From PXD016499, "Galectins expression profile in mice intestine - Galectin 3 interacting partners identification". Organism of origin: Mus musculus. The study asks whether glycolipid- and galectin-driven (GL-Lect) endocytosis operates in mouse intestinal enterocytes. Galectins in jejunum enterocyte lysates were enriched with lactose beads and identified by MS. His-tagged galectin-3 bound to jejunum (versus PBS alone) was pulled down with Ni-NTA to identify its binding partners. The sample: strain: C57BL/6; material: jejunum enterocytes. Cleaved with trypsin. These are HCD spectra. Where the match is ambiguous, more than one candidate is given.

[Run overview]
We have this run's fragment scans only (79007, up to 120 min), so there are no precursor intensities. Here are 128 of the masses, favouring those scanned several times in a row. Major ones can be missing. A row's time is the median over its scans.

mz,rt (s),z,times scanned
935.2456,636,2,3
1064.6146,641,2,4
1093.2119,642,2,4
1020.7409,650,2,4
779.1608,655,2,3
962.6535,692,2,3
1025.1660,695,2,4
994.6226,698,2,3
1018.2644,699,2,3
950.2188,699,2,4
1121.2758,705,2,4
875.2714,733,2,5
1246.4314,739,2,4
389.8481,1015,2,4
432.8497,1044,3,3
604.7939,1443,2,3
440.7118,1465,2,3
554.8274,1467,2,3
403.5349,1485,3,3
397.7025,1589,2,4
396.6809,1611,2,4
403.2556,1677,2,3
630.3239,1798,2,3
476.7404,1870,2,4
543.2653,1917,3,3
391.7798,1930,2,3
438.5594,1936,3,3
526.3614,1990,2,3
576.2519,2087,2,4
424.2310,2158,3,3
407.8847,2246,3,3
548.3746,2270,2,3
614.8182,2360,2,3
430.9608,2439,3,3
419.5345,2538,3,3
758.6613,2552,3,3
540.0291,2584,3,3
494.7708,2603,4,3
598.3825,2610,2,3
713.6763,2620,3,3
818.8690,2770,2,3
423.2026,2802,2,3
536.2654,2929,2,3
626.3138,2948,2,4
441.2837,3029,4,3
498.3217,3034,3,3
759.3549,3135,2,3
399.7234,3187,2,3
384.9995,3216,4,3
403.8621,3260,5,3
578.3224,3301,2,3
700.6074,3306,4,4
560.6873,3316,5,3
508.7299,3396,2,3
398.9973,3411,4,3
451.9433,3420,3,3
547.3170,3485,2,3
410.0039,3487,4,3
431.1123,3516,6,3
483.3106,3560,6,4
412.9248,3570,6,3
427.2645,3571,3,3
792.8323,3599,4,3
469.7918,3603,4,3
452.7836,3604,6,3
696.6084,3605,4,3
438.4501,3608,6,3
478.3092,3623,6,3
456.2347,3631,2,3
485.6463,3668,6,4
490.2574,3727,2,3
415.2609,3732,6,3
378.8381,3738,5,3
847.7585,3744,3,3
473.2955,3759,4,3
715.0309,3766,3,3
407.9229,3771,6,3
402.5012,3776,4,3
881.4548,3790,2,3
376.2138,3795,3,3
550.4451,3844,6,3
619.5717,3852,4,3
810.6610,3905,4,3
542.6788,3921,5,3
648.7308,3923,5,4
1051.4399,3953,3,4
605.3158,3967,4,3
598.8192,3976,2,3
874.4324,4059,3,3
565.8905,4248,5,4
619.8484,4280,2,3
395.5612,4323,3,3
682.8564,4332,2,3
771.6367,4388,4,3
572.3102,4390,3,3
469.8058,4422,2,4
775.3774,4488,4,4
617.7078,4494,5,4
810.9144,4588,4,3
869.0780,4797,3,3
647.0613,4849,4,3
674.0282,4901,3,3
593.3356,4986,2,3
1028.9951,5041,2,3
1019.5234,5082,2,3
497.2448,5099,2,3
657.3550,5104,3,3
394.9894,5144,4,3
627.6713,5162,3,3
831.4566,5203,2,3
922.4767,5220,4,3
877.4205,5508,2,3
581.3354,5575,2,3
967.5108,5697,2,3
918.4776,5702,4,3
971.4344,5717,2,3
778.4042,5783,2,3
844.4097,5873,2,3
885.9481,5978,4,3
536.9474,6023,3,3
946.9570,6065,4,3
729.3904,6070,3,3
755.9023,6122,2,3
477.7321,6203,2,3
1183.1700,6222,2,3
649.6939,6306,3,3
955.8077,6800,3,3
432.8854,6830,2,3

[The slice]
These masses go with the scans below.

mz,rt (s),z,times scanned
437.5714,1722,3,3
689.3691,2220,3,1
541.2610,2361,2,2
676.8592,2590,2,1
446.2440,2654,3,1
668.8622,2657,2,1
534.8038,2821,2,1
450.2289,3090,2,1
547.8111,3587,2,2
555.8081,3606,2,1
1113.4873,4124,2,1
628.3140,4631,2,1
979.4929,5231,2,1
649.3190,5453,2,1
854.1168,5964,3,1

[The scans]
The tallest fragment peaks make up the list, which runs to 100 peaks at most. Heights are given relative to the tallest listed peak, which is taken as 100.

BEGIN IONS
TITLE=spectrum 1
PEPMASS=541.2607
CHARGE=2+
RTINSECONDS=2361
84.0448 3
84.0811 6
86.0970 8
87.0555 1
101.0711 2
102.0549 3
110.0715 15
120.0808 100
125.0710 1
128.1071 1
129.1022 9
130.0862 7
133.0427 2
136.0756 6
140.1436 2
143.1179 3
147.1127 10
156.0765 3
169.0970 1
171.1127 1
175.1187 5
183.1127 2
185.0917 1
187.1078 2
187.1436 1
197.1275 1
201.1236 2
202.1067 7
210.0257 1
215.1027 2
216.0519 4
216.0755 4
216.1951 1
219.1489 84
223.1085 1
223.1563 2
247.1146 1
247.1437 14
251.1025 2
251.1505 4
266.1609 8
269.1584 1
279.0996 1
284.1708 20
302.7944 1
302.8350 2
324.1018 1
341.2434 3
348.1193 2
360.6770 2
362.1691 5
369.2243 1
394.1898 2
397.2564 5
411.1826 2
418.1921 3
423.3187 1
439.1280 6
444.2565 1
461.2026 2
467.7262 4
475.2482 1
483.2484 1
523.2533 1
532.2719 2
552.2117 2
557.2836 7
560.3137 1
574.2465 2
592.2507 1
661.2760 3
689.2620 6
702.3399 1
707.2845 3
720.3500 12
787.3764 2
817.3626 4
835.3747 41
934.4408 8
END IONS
Likeliest peptide: FVDYC[Carbamidomethyl]LHK, probability 0.99
Assignments: 84.08 [immonium K-NH3], 86.10 [immonium L/I], 110.07 [immonium H], 120.08 [immonium F], 129.10 [y1-H2O], 130.09 [y1-NH3], 133.04 [immonium C(cam)], 136.08 [immonium Y], 147.11 [y1], 187.11 [internal VD-CO], 215.10 [internal VD], 219.15 [a2], 223.16 [internal LH-CO], 247.14 [b2], 251.10 [internal DY-CO], 251.15 [internal LH], 266.16 [y2-H2O], 279.10 [internal DY], 284.17 [y2], 324.10 [internal YC[Carbamidomethyl]], 360.68 [y5 2+], 362.17 [b3], 397.26 [y3], 411.18 [internal C[Carbamidomethyl]LH], 418.19 [y6 2+], 439.13 [internal DYC[Carbamidomethyl]], 467.73 [y7 2+], 552.21 [internal DYC[Carbamidomethyl]L], 557.28 [y4], 574.25 [internal YC[Carbamidomethyl]LH], 720.35 [y5], 817.36 [y6-H2O], 835.37 [y6], 934.44 [y7]

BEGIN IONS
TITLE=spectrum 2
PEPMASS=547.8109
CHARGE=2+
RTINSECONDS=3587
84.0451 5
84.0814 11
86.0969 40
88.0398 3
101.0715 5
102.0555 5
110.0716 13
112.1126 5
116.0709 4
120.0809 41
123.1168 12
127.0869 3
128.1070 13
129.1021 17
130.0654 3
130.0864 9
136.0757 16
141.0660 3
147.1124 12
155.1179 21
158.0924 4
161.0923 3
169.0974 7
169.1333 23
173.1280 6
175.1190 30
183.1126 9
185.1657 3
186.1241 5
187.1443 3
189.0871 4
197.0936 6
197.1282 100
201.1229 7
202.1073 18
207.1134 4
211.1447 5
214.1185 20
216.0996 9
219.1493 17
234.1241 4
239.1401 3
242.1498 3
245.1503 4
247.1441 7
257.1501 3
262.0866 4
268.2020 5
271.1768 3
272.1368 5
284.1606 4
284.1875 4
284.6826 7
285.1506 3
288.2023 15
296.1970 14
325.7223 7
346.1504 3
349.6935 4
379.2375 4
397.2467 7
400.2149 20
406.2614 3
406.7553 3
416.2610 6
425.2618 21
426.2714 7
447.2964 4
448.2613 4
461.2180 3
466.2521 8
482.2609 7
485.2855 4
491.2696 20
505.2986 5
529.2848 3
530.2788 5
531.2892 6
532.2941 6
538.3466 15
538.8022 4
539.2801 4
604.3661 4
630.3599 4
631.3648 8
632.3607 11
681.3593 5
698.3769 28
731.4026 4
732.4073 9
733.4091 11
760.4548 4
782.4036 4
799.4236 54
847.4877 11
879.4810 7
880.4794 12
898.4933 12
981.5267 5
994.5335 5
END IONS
Likeliest peptide: no reliable match

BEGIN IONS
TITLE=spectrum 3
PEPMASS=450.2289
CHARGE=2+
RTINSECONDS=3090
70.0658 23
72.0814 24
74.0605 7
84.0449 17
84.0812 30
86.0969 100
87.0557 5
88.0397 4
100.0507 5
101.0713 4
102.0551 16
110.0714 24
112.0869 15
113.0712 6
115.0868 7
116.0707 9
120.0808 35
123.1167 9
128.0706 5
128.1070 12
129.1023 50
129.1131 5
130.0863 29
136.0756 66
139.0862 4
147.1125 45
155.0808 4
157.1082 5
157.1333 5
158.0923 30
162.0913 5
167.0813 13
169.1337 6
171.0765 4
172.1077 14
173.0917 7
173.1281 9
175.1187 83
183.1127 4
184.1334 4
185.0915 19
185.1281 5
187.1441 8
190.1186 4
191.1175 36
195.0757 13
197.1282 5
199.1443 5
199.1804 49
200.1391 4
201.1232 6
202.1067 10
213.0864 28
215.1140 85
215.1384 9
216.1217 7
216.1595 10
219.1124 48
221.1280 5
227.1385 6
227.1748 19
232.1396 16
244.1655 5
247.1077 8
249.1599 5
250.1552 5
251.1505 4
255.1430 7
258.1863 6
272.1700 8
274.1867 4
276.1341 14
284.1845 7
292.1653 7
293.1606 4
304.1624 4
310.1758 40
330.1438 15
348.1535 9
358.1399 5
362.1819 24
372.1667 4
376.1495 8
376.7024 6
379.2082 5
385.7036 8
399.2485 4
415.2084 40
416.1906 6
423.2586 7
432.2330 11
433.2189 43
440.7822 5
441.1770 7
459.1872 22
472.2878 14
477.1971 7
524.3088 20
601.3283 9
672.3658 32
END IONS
Likeliest peptide: [Delta:H(2)C(2)]-EGYTIYK, probability 0.55; else another sequence or form, probability 0.45
Assignments: 74.06 [immonium T], 84.04 [immonium E-H2O], 84.08 [immonium K-NH3], 86.10 [immonium L/I], 102.06 [immonium E], 128.07 [a1], 129.10 [y1-H2O], 130.09 [y1-NH3], 136.08 [immonium Y], 147.11 [y1], 185.09 [a2], 195.08 [b2-H2O], 213.09 [b2], 292.17 [y2-H2O], 310.18 [y2], 348.15 [a3], 358.14 [b3-H2O], 376.15 [b3], 423.26 [y3], 459.19 [b4-H2O], 477.20 [b4], 524.31 [y4]

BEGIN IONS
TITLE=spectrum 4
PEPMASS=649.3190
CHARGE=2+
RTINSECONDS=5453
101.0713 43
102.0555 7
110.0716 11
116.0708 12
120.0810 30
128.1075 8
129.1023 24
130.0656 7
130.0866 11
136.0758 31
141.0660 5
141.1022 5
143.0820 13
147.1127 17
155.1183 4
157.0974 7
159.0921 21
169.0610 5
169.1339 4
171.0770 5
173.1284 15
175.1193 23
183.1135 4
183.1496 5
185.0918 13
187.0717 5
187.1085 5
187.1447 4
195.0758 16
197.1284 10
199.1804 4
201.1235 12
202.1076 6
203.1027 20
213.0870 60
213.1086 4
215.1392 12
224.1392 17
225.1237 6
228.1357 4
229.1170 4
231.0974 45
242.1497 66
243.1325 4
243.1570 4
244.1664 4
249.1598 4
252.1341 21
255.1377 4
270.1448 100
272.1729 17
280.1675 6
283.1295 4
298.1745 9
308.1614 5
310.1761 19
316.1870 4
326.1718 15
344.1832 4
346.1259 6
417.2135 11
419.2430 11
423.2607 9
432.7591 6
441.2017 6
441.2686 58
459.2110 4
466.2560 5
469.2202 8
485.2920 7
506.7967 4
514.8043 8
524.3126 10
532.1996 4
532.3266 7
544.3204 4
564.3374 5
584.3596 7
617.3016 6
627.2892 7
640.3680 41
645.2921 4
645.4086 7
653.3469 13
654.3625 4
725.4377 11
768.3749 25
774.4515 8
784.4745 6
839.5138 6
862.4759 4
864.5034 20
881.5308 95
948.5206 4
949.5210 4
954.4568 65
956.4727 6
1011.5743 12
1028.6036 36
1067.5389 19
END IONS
Likeliest peptide: [Acetyl]-TSIWDETLYK, probability 0.75; else another sequence or form, probability 0.25
Assignments: 102.06 [immonium E], 116.07 [a1], 129.10 [y1-H2O], 130.09 [y1-NH3], 136.08 [immonium Y], 147.11 [y1], 159.09 [immonium W], 203.10 [a2], 213.09 [b2-H2O], 231.10 [b2], 310.18 [y2], 316.19 [a3], 326.17 [b3-H2O], 344.18 [b3], 346.13 [internal DET], 423.26 [y3], 459.21 [internal DETL], 469.22 [y7-NH3 2+], 524.31 [y4], 532.20 [internal WDET], 645.29 [b5], 653.35 [y5], 768.37 [y6], 954.46 [y7], 1067.54 [y8]

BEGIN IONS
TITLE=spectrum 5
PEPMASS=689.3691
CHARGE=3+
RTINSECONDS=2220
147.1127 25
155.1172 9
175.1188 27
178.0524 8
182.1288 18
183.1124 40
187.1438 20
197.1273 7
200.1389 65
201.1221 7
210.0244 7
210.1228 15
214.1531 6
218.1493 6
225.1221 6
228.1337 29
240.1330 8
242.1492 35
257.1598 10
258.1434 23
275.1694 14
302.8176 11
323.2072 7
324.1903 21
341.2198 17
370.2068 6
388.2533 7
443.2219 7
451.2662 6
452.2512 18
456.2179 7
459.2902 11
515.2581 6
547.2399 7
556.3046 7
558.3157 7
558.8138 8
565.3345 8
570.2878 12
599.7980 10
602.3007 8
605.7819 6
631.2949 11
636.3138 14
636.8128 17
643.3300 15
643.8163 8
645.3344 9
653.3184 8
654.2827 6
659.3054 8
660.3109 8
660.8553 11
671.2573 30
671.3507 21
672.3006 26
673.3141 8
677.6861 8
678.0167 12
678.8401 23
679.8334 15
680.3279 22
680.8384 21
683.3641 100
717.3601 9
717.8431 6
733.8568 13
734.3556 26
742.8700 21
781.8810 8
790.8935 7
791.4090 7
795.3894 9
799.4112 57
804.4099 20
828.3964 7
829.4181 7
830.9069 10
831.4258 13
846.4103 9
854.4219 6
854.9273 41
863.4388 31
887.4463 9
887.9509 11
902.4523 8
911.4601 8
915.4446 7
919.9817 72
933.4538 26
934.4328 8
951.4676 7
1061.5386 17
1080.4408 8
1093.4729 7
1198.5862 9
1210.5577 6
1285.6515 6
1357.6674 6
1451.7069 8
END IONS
Likeliest peptide: QVLQLQASHKESEEALQK, probability 0.99
Assignments: 147.11 [y1], 200.14 [a2], 210.12 [b2-H2O], 214.15 [internal LQ-CO], 228.13 [b2], 242.15 [internal LQ], 257.16 [y2-H2O], 258.14 [y2-NH3], 275.17 [y2], 323.21 [b3-H2O], 324.19 [b3-NH3], 341.22 [b3], 370.21 [internal QLQ], 388.25 [y3], 451.27 [b4-H2O], 452.25 [b4-NH3], 459.29 [y4], 558.32 [b10-H2O 2+], 558.81 [b10-NH3 2+], 565.33 [b5-NH3], 599.80 [y10 2+], 643.33 [y11 2+], 678.84 [y12 2+], 683.36 [prec-H2O 3+], 733.86 [y13-H2O 2+], 734.36 [y13-NH3 2+], 742.87 [y13 2+], 790.89 [y14-NH3 2+], 795.39 [b14-H2O 2+], 799.41 [y14 2+], 804.41 [y7], 830.91 [b15-H2O 2+], 854.42 [y15-H2O 2+], 854.93 [y15-NH3 2+], 863.44 [y15 2+], 887.45 [b16-H2O 2+], 887.95 [b16-NH3 2+], 911.46 [y16-NH3 2+], 915.44 [y8-H2O], 919.98 [y16 2+], 933.45 [y8], 1061.54 [y9], 1198.59 [y10], 1285.65 [y11]

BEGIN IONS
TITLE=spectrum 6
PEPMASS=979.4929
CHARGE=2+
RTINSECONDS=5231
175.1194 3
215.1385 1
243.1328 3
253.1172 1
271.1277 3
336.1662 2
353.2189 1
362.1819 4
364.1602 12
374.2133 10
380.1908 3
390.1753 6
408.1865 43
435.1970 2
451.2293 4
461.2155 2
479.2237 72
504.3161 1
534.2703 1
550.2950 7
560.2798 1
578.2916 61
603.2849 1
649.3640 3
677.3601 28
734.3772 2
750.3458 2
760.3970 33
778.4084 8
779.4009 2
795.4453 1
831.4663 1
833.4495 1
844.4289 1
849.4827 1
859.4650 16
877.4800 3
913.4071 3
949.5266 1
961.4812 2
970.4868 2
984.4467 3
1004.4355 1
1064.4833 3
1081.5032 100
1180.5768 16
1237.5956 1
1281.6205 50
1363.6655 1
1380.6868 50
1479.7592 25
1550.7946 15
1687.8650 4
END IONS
Likeliest peptide: MSIFVVGINPE[Carbamidomethyl]GPAAADGR, probability 0.25; else MSIFVVGINPEGPAAAD[Carbamidomethyl]GR, probability 0.10; else another sequence or form, probability 0.65
Assignments for the first candidate: 175.12 [y1], 461.22 [b4-H2O], 479.22 [b4], 560.28 [y6], 578.29 [b5], 677.36 [b6], 970.49 [prec-H2O 2+], 1281.62 [y13], 1363.67 [y14-NH3], 1380.69 [y14], 1479.76 [y15]

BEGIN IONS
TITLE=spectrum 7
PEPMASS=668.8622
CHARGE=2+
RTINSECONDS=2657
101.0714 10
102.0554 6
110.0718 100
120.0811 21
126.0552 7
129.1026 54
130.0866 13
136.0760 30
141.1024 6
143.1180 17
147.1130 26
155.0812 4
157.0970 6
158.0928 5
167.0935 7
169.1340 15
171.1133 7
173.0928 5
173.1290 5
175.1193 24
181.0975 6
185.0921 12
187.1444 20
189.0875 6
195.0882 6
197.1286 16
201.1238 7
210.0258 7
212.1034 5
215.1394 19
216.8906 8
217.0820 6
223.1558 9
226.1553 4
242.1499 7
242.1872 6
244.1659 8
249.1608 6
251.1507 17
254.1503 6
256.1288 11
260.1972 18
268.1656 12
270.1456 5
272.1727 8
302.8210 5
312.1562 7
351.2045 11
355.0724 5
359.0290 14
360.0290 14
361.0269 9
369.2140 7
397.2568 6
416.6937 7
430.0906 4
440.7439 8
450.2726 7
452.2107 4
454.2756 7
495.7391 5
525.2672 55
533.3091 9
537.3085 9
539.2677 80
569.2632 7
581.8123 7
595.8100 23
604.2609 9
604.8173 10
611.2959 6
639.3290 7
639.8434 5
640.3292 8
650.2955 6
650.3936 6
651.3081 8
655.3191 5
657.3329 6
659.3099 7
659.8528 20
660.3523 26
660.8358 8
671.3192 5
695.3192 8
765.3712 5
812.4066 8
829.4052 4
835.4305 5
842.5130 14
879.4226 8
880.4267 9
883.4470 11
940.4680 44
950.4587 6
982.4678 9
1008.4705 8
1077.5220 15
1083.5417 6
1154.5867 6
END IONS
Likeliest peptide: [Delta:H(2)C(2)]-RLC[Carbamidomethyl]ENIAGHLK, probability 0.80; else another sequence or form, probability 0.20
Assignments: 102.06 [immonium E], 110.07 [immonium H], 129.10 [y1-H2O], 130.09 [y1-NH3], 147.11 [y1], 242.15 [internal IAG], 242.19 [y2-H2O], 260.20 [y2], 397.26 [y3], 454.28 [y4], 539.27 [b9 2+], 595.81 [b10 2+], 659.85 [prec-H2O 2+], 660.35 [prec-NH3 2+], 812.41 [b6], 883.45 [b7], 940.47 [b8], 1077.52 [b9]

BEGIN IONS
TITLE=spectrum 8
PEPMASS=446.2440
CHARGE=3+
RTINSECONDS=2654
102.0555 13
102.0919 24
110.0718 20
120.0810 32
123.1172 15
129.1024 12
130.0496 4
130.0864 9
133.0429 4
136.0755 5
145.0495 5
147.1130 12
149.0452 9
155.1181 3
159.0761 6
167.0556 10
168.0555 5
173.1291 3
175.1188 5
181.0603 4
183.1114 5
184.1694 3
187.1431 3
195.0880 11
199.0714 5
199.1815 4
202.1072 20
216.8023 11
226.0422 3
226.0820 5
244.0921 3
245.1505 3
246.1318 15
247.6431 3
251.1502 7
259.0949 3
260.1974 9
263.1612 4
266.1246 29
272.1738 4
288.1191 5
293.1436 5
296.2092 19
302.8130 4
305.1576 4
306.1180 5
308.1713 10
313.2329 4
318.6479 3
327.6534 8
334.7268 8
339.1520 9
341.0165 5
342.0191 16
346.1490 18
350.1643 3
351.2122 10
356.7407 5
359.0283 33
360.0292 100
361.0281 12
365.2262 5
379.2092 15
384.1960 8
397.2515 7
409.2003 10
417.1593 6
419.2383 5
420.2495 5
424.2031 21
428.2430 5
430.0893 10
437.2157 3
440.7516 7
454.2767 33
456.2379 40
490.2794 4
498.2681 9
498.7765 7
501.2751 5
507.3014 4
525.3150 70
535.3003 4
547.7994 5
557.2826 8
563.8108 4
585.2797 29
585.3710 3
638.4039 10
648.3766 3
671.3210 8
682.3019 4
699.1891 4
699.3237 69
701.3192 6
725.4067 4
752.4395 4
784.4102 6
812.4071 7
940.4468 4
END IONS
Likeliest peptide: [Delta:H(2)C(2)]-RLC[Carbamidomethyl]ENIAGHLK, probability 0.85; else another sequence or form, probability 0.15
Assignments: 102.06 [immonium E], 110.07 [immonium H], 129.10 [y1-H2O], 130.09 [y1-NH3], 133.04 [immonium C(cam)], 147.11 [y1], 260.20 [y2], 263.16 [y5 2+], 266.12 [internal AGH], 293.14 [b4 2+], 296.21 [b2], 308.17 [internal GHL], 350.16 [b5 2+], 379.21 [internal IAGH], 397.25 [y3], 428.24 [a3], 454.28 [y4], 456.24 [b3], 525.32 [y5], 557.28 [a4], 585.28 [b4], 638.40 [y6], 682.30 [b5-NH3], 699.32 [b5], 752.44 [y7], 784.41 [a6], 812.41 [b6]

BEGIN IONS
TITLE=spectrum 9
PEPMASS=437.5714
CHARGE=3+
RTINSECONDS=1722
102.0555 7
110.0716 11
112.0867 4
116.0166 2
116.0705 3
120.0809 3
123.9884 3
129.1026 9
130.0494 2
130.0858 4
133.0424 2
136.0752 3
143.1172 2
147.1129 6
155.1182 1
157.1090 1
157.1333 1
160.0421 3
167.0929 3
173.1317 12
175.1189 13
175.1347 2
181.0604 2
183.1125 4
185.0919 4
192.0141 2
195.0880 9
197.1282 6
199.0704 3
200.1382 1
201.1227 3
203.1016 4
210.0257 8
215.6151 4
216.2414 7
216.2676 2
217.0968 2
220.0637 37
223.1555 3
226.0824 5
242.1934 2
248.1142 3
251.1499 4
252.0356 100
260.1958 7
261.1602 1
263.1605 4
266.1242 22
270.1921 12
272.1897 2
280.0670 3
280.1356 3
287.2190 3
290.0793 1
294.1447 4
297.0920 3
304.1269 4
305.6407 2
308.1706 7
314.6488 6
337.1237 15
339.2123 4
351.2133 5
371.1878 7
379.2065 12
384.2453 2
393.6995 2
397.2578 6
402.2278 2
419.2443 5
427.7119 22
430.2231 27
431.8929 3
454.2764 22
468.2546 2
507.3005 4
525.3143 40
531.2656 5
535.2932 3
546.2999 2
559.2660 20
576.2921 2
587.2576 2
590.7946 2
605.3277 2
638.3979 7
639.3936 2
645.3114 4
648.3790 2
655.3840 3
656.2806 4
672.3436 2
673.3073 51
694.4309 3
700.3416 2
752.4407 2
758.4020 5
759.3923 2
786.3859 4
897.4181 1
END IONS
Relative to scan 8, the neutral mass is about 26.02 Da lighter. Recurring here: scan 8's y1, y2, y3, y4, y5, y5 2+, y6 and y7. Moved by the same mass, divided by the ion's charge: that scan's b2 to 270.19, b3 to 430.22, b4 to 559.27, b4 2+ to 280.14, b5 to 673.31.
Likeliest peptide: RLC[Carbamidomethyl]ENIAGHLK, probability 0.99
Assignments: 102.06 [immonium E], 110.07 [immonium H], 112.09 [immonium R-NH3], 129.10 [y1-H2O], 130.09 [y1-NH3], 133.04 [immonium C(cam)], 147.11 [y1], 215.62 [b3 2+], 260.20 [y2], 263.16 [y5 2+], 266.12 [internal AGH], 270.19 [b2], 280.14 [b4 2+], 308.17 [internal GHL], 379.21 [internal IAGH], 393.70 [b6 2+], 397.26 [y3], 402.23 [a3], 430.22 [b3], 431.89 [prec-NH3 3+], 454.28 [y4], 525.31 [y5], 559.27 [b4], 638.40 [y6], 645.31 [a5], 656.28 [b5-NH3], 673.31 [b5], 752.44 [y7], 758.40 [a6], 786.39 [b6], 897.42 [b8-NH3]

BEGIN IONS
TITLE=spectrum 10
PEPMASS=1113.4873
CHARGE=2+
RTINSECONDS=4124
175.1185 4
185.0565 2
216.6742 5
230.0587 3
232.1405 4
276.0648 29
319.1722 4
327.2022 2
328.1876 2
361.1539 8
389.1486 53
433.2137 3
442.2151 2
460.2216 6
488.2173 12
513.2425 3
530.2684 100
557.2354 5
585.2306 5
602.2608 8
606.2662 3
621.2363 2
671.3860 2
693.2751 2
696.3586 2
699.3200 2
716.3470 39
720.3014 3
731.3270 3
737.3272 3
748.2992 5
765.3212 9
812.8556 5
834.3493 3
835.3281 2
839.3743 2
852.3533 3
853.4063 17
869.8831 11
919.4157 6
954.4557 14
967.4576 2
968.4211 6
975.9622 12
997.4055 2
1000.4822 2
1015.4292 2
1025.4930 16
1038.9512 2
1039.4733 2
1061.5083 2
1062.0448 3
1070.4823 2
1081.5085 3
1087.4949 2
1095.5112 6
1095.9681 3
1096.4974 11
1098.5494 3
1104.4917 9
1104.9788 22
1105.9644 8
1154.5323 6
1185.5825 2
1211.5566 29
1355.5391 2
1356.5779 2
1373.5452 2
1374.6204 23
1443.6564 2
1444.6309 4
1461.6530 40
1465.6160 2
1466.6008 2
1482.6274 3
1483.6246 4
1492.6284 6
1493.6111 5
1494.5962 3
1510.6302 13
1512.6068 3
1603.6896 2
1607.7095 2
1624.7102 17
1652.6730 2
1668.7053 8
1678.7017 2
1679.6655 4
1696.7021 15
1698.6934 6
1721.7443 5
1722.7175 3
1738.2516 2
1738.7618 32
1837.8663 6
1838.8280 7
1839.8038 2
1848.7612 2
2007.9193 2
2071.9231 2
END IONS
Likeliest peptide: C[Carbamidomethyl]DLVNYSYGEATHWPNSGR, probability 0.99
Assignments: 175.12 [y1], 232.14 [y2], 276.06 [b2], 319.17 [y3], 327.20 [internal LVN], 328.19 [internal DLV], 361.15 [a3], 389.15 [b3], 433.21 [y4], 460.22 [a4], 488.22 [b4], 513.24 [y9 2+], 530.27 [y5], 585.23 [b5-NH3], 602.26 [b5], 699.32 [y6-NH3], 716.35 [y6], 731.33 [y13 2+], 737.33 [a6], 748.30 [b6-NH3], 765.32 [b6], 812.86 [y14 2+], 834.35 [b7-H2O], 835.33 [b7-NH3], 852.35 [b7], 853.41 [y7], 869.88 [y15 2+], 919.42 [y16 2+], 954.46 [y8], 975.96 [y17 2+], 997.41 [b8-H2O], 1015.43 [b8], 1025.49 [y9], 1104.49 [prec-H2O 2+], 1104.98 [prec-NH3 2+], 1154.53 [y10], 1211.56 [y11], 1374.62 [y12], 1443.66 [y13-H2O], 1444.63 [y13-NH3], 1461.65 [y13], 1482.63 [a13], 1483.62 [a13 13C], 1492.63 [b13-H2O], 1493.61 [b13-NH3], 1510.63 [b13], 1624.71 [y14], 1668.71 [a14], 1678.70 [b14-H2O], 1679.67 [b14-NH3], 1696.70 [b14], 1721.74 [y15-NH3], 1738.76 [y15]

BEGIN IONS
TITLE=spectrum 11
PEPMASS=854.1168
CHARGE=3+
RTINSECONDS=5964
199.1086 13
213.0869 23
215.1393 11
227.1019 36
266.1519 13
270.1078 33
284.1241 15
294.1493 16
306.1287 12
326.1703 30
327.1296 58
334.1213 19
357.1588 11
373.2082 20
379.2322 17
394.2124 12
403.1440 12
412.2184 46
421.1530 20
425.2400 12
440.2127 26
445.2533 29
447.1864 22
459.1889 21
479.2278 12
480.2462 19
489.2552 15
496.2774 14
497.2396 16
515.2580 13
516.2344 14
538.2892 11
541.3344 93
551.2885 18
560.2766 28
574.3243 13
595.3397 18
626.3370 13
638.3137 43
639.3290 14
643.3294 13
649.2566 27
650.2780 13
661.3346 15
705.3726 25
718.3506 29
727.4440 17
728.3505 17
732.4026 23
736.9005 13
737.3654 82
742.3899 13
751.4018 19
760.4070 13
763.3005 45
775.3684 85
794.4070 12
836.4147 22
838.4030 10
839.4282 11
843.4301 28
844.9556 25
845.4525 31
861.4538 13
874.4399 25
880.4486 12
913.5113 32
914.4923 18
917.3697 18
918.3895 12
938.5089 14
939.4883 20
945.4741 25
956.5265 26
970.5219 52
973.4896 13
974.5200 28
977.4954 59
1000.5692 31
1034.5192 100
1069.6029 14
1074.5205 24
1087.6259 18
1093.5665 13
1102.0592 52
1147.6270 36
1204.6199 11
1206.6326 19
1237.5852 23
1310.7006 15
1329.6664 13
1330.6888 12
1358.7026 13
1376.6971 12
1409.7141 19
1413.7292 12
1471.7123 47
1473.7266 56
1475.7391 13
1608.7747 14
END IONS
Likeliest peptide: FAGGVQTVTLIPGDGIGPEISASVM[Oxidation]K, probability 0.99
Assignments: 270.11 [internal PGD], 284.12 [internal GPE], 294.15 [y2], 327.13 [internal PGDG], 440.21 [internal PGDGI], 480.25 [y4], 489.26 [y9 2+], 497.24 [internal PGDGIG], 551.29 [y5], 560.28 [b6], 574.32 [y6-CH4SO], 638.31 [y6], 643.33 [b7-H2O], 661.33 [b7], 705.37 [y15-CH4SO 2+], 728.35 [y15-H2O 2+], 732.40 [a8], 737.37 [y15 2+], 742.39 [b8-H2O], 751.40 [y7], 760.41 [b8], 843.43 [b9-H2O], 861.45 [b9], 880.45 [y8], 956.53 [b10-H2O], 970.52 [y10-CH4SO], 974.52 [b10], 977.50 [y9], 1034.52 [y10], 1069.60 [b11-H2O], 1087.63 [b11], 1204.62 [y12], 1376.70 [y14], 1413.73 [b15], 1473.73 [y15]

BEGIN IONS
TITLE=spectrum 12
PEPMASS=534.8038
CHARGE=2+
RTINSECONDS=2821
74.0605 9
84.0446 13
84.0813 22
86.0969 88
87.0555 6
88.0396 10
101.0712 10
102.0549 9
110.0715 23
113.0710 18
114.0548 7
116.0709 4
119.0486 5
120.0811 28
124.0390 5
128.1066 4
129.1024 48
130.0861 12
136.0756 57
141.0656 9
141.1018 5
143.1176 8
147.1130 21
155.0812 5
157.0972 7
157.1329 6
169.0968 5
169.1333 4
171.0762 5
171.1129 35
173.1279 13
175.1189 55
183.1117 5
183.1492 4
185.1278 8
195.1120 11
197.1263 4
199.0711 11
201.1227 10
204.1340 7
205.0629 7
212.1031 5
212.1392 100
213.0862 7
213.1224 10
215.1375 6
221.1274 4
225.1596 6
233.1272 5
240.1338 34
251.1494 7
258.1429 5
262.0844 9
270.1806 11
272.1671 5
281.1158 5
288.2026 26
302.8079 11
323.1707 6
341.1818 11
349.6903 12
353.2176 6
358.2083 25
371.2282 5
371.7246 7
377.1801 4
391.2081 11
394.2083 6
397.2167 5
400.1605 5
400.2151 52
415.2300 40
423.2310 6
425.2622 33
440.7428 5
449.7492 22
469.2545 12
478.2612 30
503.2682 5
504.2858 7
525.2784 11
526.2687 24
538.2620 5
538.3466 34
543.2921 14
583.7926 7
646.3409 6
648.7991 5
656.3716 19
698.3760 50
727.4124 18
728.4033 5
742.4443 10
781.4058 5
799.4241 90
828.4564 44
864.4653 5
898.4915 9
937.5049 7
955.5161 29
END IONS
Likeliest peptide: LGVTC[Carbamidomethyl]IHIR, probability 0.99
Assignments: 74.06 [immonium T], 86.10 [immonium L/I], 110.07 [immonium H], 129.10 [internal GV-CO], 143.12 [a2], 157.10 [internal GV], 171.11 [b2], 173.13 [internal VT-CO], 175.12 [y1], 183.11 [internal VT-H2O], 201.12 [internal VT], 240.13 [internal GVT-H2O], 251.15 [internal IH], 258.14 [internal GVT], 262.08 [internal TC[Carbamidomethyl]], 270.18 [b3], 288.20 [y2], 341.18 [y5-NH3 2+], 349.69 [y5 2+], 353.22 [b4-H2O], 371.23 [b4], 391.21 [b7 2+], 400.22 [y6 2+], 425.26 [y3], 440.74 [y7-H2O 2+], 449.75 [y7 2+], 469.25 [y8-H2O 2+], 478.26 [y8 2+], 538.35 [y4], 698.38 [y5], 781.41 [b7], 799.42 [y6], 898.49 [y7], 937.50 [y8-H2O], 955.52 [y8]

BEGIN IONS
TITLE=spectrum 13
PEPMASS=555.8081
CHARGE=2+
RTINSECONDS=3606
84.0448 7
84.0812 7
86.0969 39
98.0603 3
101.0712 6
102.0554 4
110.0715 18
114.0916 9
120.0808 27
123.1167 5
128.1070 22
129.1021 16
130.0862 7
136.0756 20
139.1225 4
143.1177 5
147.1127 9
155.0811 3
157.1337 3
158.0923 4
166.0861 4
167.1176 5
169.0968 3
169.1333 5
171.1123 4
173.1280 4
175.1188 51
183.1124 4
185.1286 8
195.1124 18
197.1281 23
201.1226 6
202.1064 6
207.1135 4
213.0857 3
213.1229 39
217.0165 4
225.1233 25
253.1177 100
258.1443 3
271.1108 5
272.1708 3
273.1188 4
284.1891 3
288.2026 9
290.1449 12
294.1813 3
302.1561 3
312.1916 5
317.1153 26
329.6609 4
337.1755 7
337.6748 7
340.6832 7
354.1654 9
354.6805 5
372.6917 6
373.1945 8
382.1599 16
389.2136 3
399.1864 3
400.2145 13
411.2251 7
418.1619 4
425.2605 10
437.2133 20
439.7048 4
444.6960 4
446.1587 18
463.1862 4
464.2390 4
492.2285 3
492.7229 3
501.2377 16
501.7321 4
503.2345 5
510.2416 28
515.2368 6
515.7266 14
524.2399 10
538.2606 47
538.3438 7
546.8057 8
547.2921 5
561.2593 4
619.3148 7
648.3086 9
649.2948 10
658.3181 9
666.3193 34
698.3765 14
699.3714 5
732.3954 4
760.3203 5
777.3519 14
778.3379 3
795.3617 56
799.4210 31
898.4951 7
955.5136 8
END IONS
Compared with scan 12, the neutral mass is about 42.01 Da heavier. Recurring here: that scan's y2, y3, y4, y5, y6, y6 2+, y7 and y8. Moved by the same mass: scan 12's b2 to 213.12, b3 to 312.19.
Likeliest peptide: [Acetyl]-LGVTC[Carbamidomethyl]IHIR, probability 0.80; else another sequence or form, probability 0.20
Assignments: 86.10 [immonium L/I], 110.07 [immonium H], 128.11 [a1], 158.09 [y1-NH3], 175.12 [y1], 185.13 [a2], 195.11 [b2-H2O], 213.12 [b2], 258.14 [internal GVT], 288.20 [y2], 294.18 [b3-H2O], 312.19 [b3], 400.21 [y6 2+], 425.26 [y3], 538.34 [y4], 546.81 [prec-H2O 2+], 547.29 [prec-NH3 2+], 698.38 [y5], 799.42 [y6], 898.50 [y7], 955.51 [y8]

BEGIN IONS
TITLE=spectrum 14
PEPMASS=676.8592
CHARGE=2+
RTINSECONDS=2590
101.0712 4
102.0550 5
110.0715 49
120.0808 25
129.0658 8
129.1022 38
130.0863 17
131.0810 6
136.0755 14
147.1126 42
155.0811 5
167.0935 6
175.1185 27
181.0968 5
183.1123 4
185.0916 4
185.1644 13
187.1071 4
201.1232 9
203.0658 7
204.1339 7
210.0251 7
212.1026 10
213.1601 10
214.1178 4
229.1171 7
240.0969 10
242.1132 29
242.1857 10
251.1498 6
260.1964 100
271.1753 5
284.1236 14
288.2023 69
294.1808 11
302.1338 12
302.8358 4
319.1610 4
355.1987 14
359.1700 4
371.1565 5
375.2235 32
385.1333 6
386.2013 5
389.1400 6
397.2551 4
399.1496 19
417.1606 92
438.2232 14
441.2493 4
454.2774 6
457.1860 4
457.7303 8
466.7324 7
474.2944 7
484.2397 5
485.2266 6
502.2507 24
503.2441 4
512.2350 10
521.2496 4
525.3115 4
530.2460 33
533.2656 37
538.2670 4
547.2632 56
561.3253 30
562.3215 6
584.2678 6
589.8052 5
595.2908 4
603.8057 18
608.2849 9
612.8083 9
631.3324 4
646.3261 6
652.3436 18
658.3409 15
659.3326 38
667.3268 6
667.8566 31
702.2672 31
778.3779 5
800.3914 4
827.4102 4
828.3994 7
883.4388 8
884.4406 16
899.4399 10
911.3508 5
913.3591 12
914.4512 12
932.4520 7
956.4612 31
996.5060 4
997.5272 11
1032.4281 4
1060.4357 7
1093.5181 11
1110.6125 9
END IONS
Relative to scan 9, this peptide measures about 42.01 Da heavier. Recurring here: that scan's y1, y2, y3, y4 and y5. Moved by the same mass: that scan's b6 to 828.40.
Likeliest peptide: [Acetyl]-RLC[Carbamidomethyl]ENIAGHLK, probability 0.50; else another sequence or form, probability 0.50
Assignments: 102.06 [immonium E], 110.07 [immonium H], 129.10 [y1-H2O], 130.09 [y1-NH3], 147.11 [y1], 242.19 [y2-H2O], 260.20 [y2], 397.26 [y3], 441.25 [y8 2+], 454.28 [y4], 525.31 [y5], 547.26 [b9 2+], 595.29 [b10-NH3 2+], 603.81 [b10 2+], 667.86 [prec-H2O 2+], 828.40 [b6], 899.44 [b7], 956.46 [b8], 1093.52 [b9]

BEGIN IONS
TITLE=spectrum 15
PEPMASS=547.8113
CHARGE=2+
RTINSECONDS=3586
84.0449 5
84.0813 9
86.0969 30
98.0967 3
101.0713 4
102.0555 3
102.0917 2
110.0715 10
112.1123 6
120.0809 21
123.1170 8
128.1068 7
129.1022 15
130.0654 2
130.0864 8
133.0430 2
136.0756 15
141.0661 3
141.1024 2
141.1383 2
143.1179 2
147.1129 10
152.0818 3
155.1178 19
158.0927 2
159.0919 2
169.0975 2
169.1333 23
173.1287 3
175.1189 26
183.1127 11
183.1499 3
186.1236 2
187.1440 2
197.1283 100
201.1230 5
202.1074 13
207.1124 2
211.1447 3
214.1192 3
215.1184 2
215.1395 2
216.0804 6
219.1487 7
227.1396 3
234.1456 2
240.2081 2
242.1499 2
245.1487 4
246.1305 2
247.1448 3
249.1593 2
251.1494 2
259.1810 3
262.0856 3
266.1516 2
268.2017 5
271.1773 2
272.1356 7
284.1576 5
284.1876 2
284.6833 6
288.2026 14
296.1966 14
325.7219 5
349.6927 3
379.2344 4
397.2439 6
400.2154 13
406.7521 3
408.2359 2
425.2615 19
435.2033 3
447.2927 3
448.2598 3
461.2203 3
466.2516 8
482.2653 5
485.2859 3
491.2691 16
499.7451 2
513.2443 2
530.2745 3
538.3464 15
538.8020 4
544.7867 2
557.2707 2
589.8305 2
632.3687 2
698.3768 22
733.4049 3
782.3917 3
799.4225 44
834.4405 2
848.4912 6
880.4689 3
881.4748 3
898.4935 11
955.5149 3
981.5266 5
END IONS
Compared with scan 12, this peptide measures about 26.01 Da heavier. Shared peaks include scan 12's y3, y4, y5, y5 2+, y6, y6 2+, y7 and y8. Shifted by that mass: scan 12's b2 to 197.13, b3 to 296.20, b4 to 397.24.
Likeliest peptide: [Delta:H(2)C(2)]-LGVTC[Carbamidomethyl]IHIR, probability 0.75; else another sequence or form, probability 0.25
Assignments: 86.10 [immonium L/I], 110.07 [immonium H], 112.11 [a1], 133.04 [immonium C(cam)], 158.09 [y1-NH3], 169.13 [a2], 173.13 [internal VT-CO], 175.12 [y1], 183.11 [internal VT-H2O], 197.13 [b2], 201.12 [internal VT], 251.15 [internal IH], 262.09 [internal TC[Carbamidomethyl]], 268.20 [a3], 271.18 [y2-NH3], 288.20 [y2], 296.20 [b3], 349.69 [y5 2+], 379.23 [b4-H2O], 397.24 [b4], 400.22 [y6 2+], 408.24 [y3-NH3], 425.26 [y3], 538.35 [y4], 538.80 [prec-H2O 2+], 557.27 [b5], 698.38 [y5], 782.39 [y6-NH3], 799.42 [y6], 898.49 [y7], 955.51 [y8]

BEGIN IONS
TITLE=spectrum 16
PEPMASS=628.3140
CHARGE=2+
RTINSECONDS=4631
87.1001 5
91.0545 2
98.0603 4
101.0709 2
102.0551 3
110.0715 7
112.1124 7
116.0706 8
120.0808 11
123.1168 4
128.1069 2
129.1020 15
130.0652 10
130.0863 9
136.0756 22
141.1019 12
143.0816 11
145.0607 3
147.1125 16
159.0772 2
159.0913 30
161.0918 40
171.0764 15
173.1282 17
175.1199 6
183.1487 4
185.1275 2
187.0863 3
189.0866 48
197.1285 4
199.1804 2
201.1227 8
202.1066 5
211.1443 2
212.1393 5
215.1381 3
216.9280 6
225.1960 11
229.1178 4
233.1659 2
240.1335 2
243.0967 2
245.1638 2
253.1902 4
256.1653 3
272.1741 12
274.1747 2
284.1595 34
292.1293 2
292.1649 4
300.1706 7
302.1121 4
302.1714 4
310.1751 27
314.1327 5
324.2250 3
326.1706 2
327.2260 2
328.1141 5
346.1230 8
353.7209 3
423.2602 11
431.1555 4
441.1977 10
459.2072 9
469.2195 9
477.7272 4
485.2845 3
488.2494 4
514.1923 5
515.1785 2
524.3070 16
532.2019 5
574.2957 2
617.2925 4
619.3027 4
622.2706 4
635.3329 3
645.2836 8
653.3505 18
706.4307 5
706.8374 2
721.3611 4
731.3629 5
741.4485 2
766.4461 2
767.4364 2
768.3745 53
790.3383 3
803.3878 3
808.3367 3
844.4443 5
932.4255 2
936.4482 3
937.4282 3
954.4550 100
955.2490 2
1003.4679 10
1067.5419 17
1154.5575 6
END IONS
Likeliest peptide: TSIWDETLYK, probability 0.99
Assignments: 102.06 [immonium E], 129.10 [y1-H2O], 130.09 [y1-NH3], 136.08 [immonium Y], 147.11 [y1], 159.09 [immonium W], 161.09 [a2], 171.08 [b2-H2O], 173.13 [internal SI-CO], 189.09 [b2], 197.13 [internal TL-H2O], 201.12 [internal SI], 215.14 [internal TL], 272.17 [internal IW-CO], 274.17 [a3], 284.16 [b3-H2O], 292.16 [y2-H2O], 300.17 [internal IW], 302.11 [internal WD], 302.17 [b3], 310.18 [y2], 328.11 [internal DET-H2O], 346.12 [internal DET], 423.26 [y3], 431.16 [internal WDE], 459.21 [internal DETL], 469.22 [y7-NH3 2+], 477.73 [y7 2+], 488.25 [b4], 524.31 [y4], 532.20 [internal WDET], 619.30 [prec-H2O 2+], 635.33 [y5-H2O], 653.35 [y5], 768.37 [y6], 936.45 [y7-H2O], 937.43 [y7-NH3], 954.46 [y7], 1067.54 [y8], 1154.56 [y9]

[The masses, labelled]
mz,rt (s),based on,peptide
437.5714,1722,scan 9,RLC[Carbamidomethyl]ENIAGHLK
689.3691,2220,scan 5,QVLQLQASHKESEEALQK
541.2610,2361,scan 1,FVDYC[Carbamidomethyl]LHK
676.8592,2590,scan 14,[Acetyl]-RLC[Carbamidomethyl]ENIAGHLK (uncertain)
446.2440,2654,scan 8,[Delta:H(2)C(2)]-RLC[Carbamidomethyl]ENIAGHLK
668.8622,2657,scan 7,[Delta:H(2)C(2)]-RLC[Carbamidomethyl]ENIAGHLK (uncertain)
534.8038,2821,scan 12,LGVTC[Carbamidomethyl]IHIR
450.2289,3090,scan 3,[Delta:H(2)C(2)]-EGYTIYK (uncertain)
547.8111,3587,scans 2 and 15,[Delta:H(2)C(2)]-LGVTC[Carbamidomethyl]IHIR (uncertain)
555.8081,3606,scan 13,[Acetyl]-LGVTC[Carbamidomethyl]IHIR (uncertain)
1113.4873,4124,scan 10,C[Carbamidomethyl]DLVNYSYGEATHWPNSGR
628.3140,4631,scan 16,TSIWDETLYK
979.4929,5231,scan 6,MSIFVVGINPE[Carbamidomethyl]GPAAADGR (only a guess)
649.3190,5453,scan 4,[Acetyl]-TSIWDETLYK (uncertain)
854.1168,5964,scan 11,FAGGVQTVTLIPGDGIGPEISASVM[Oxidation]K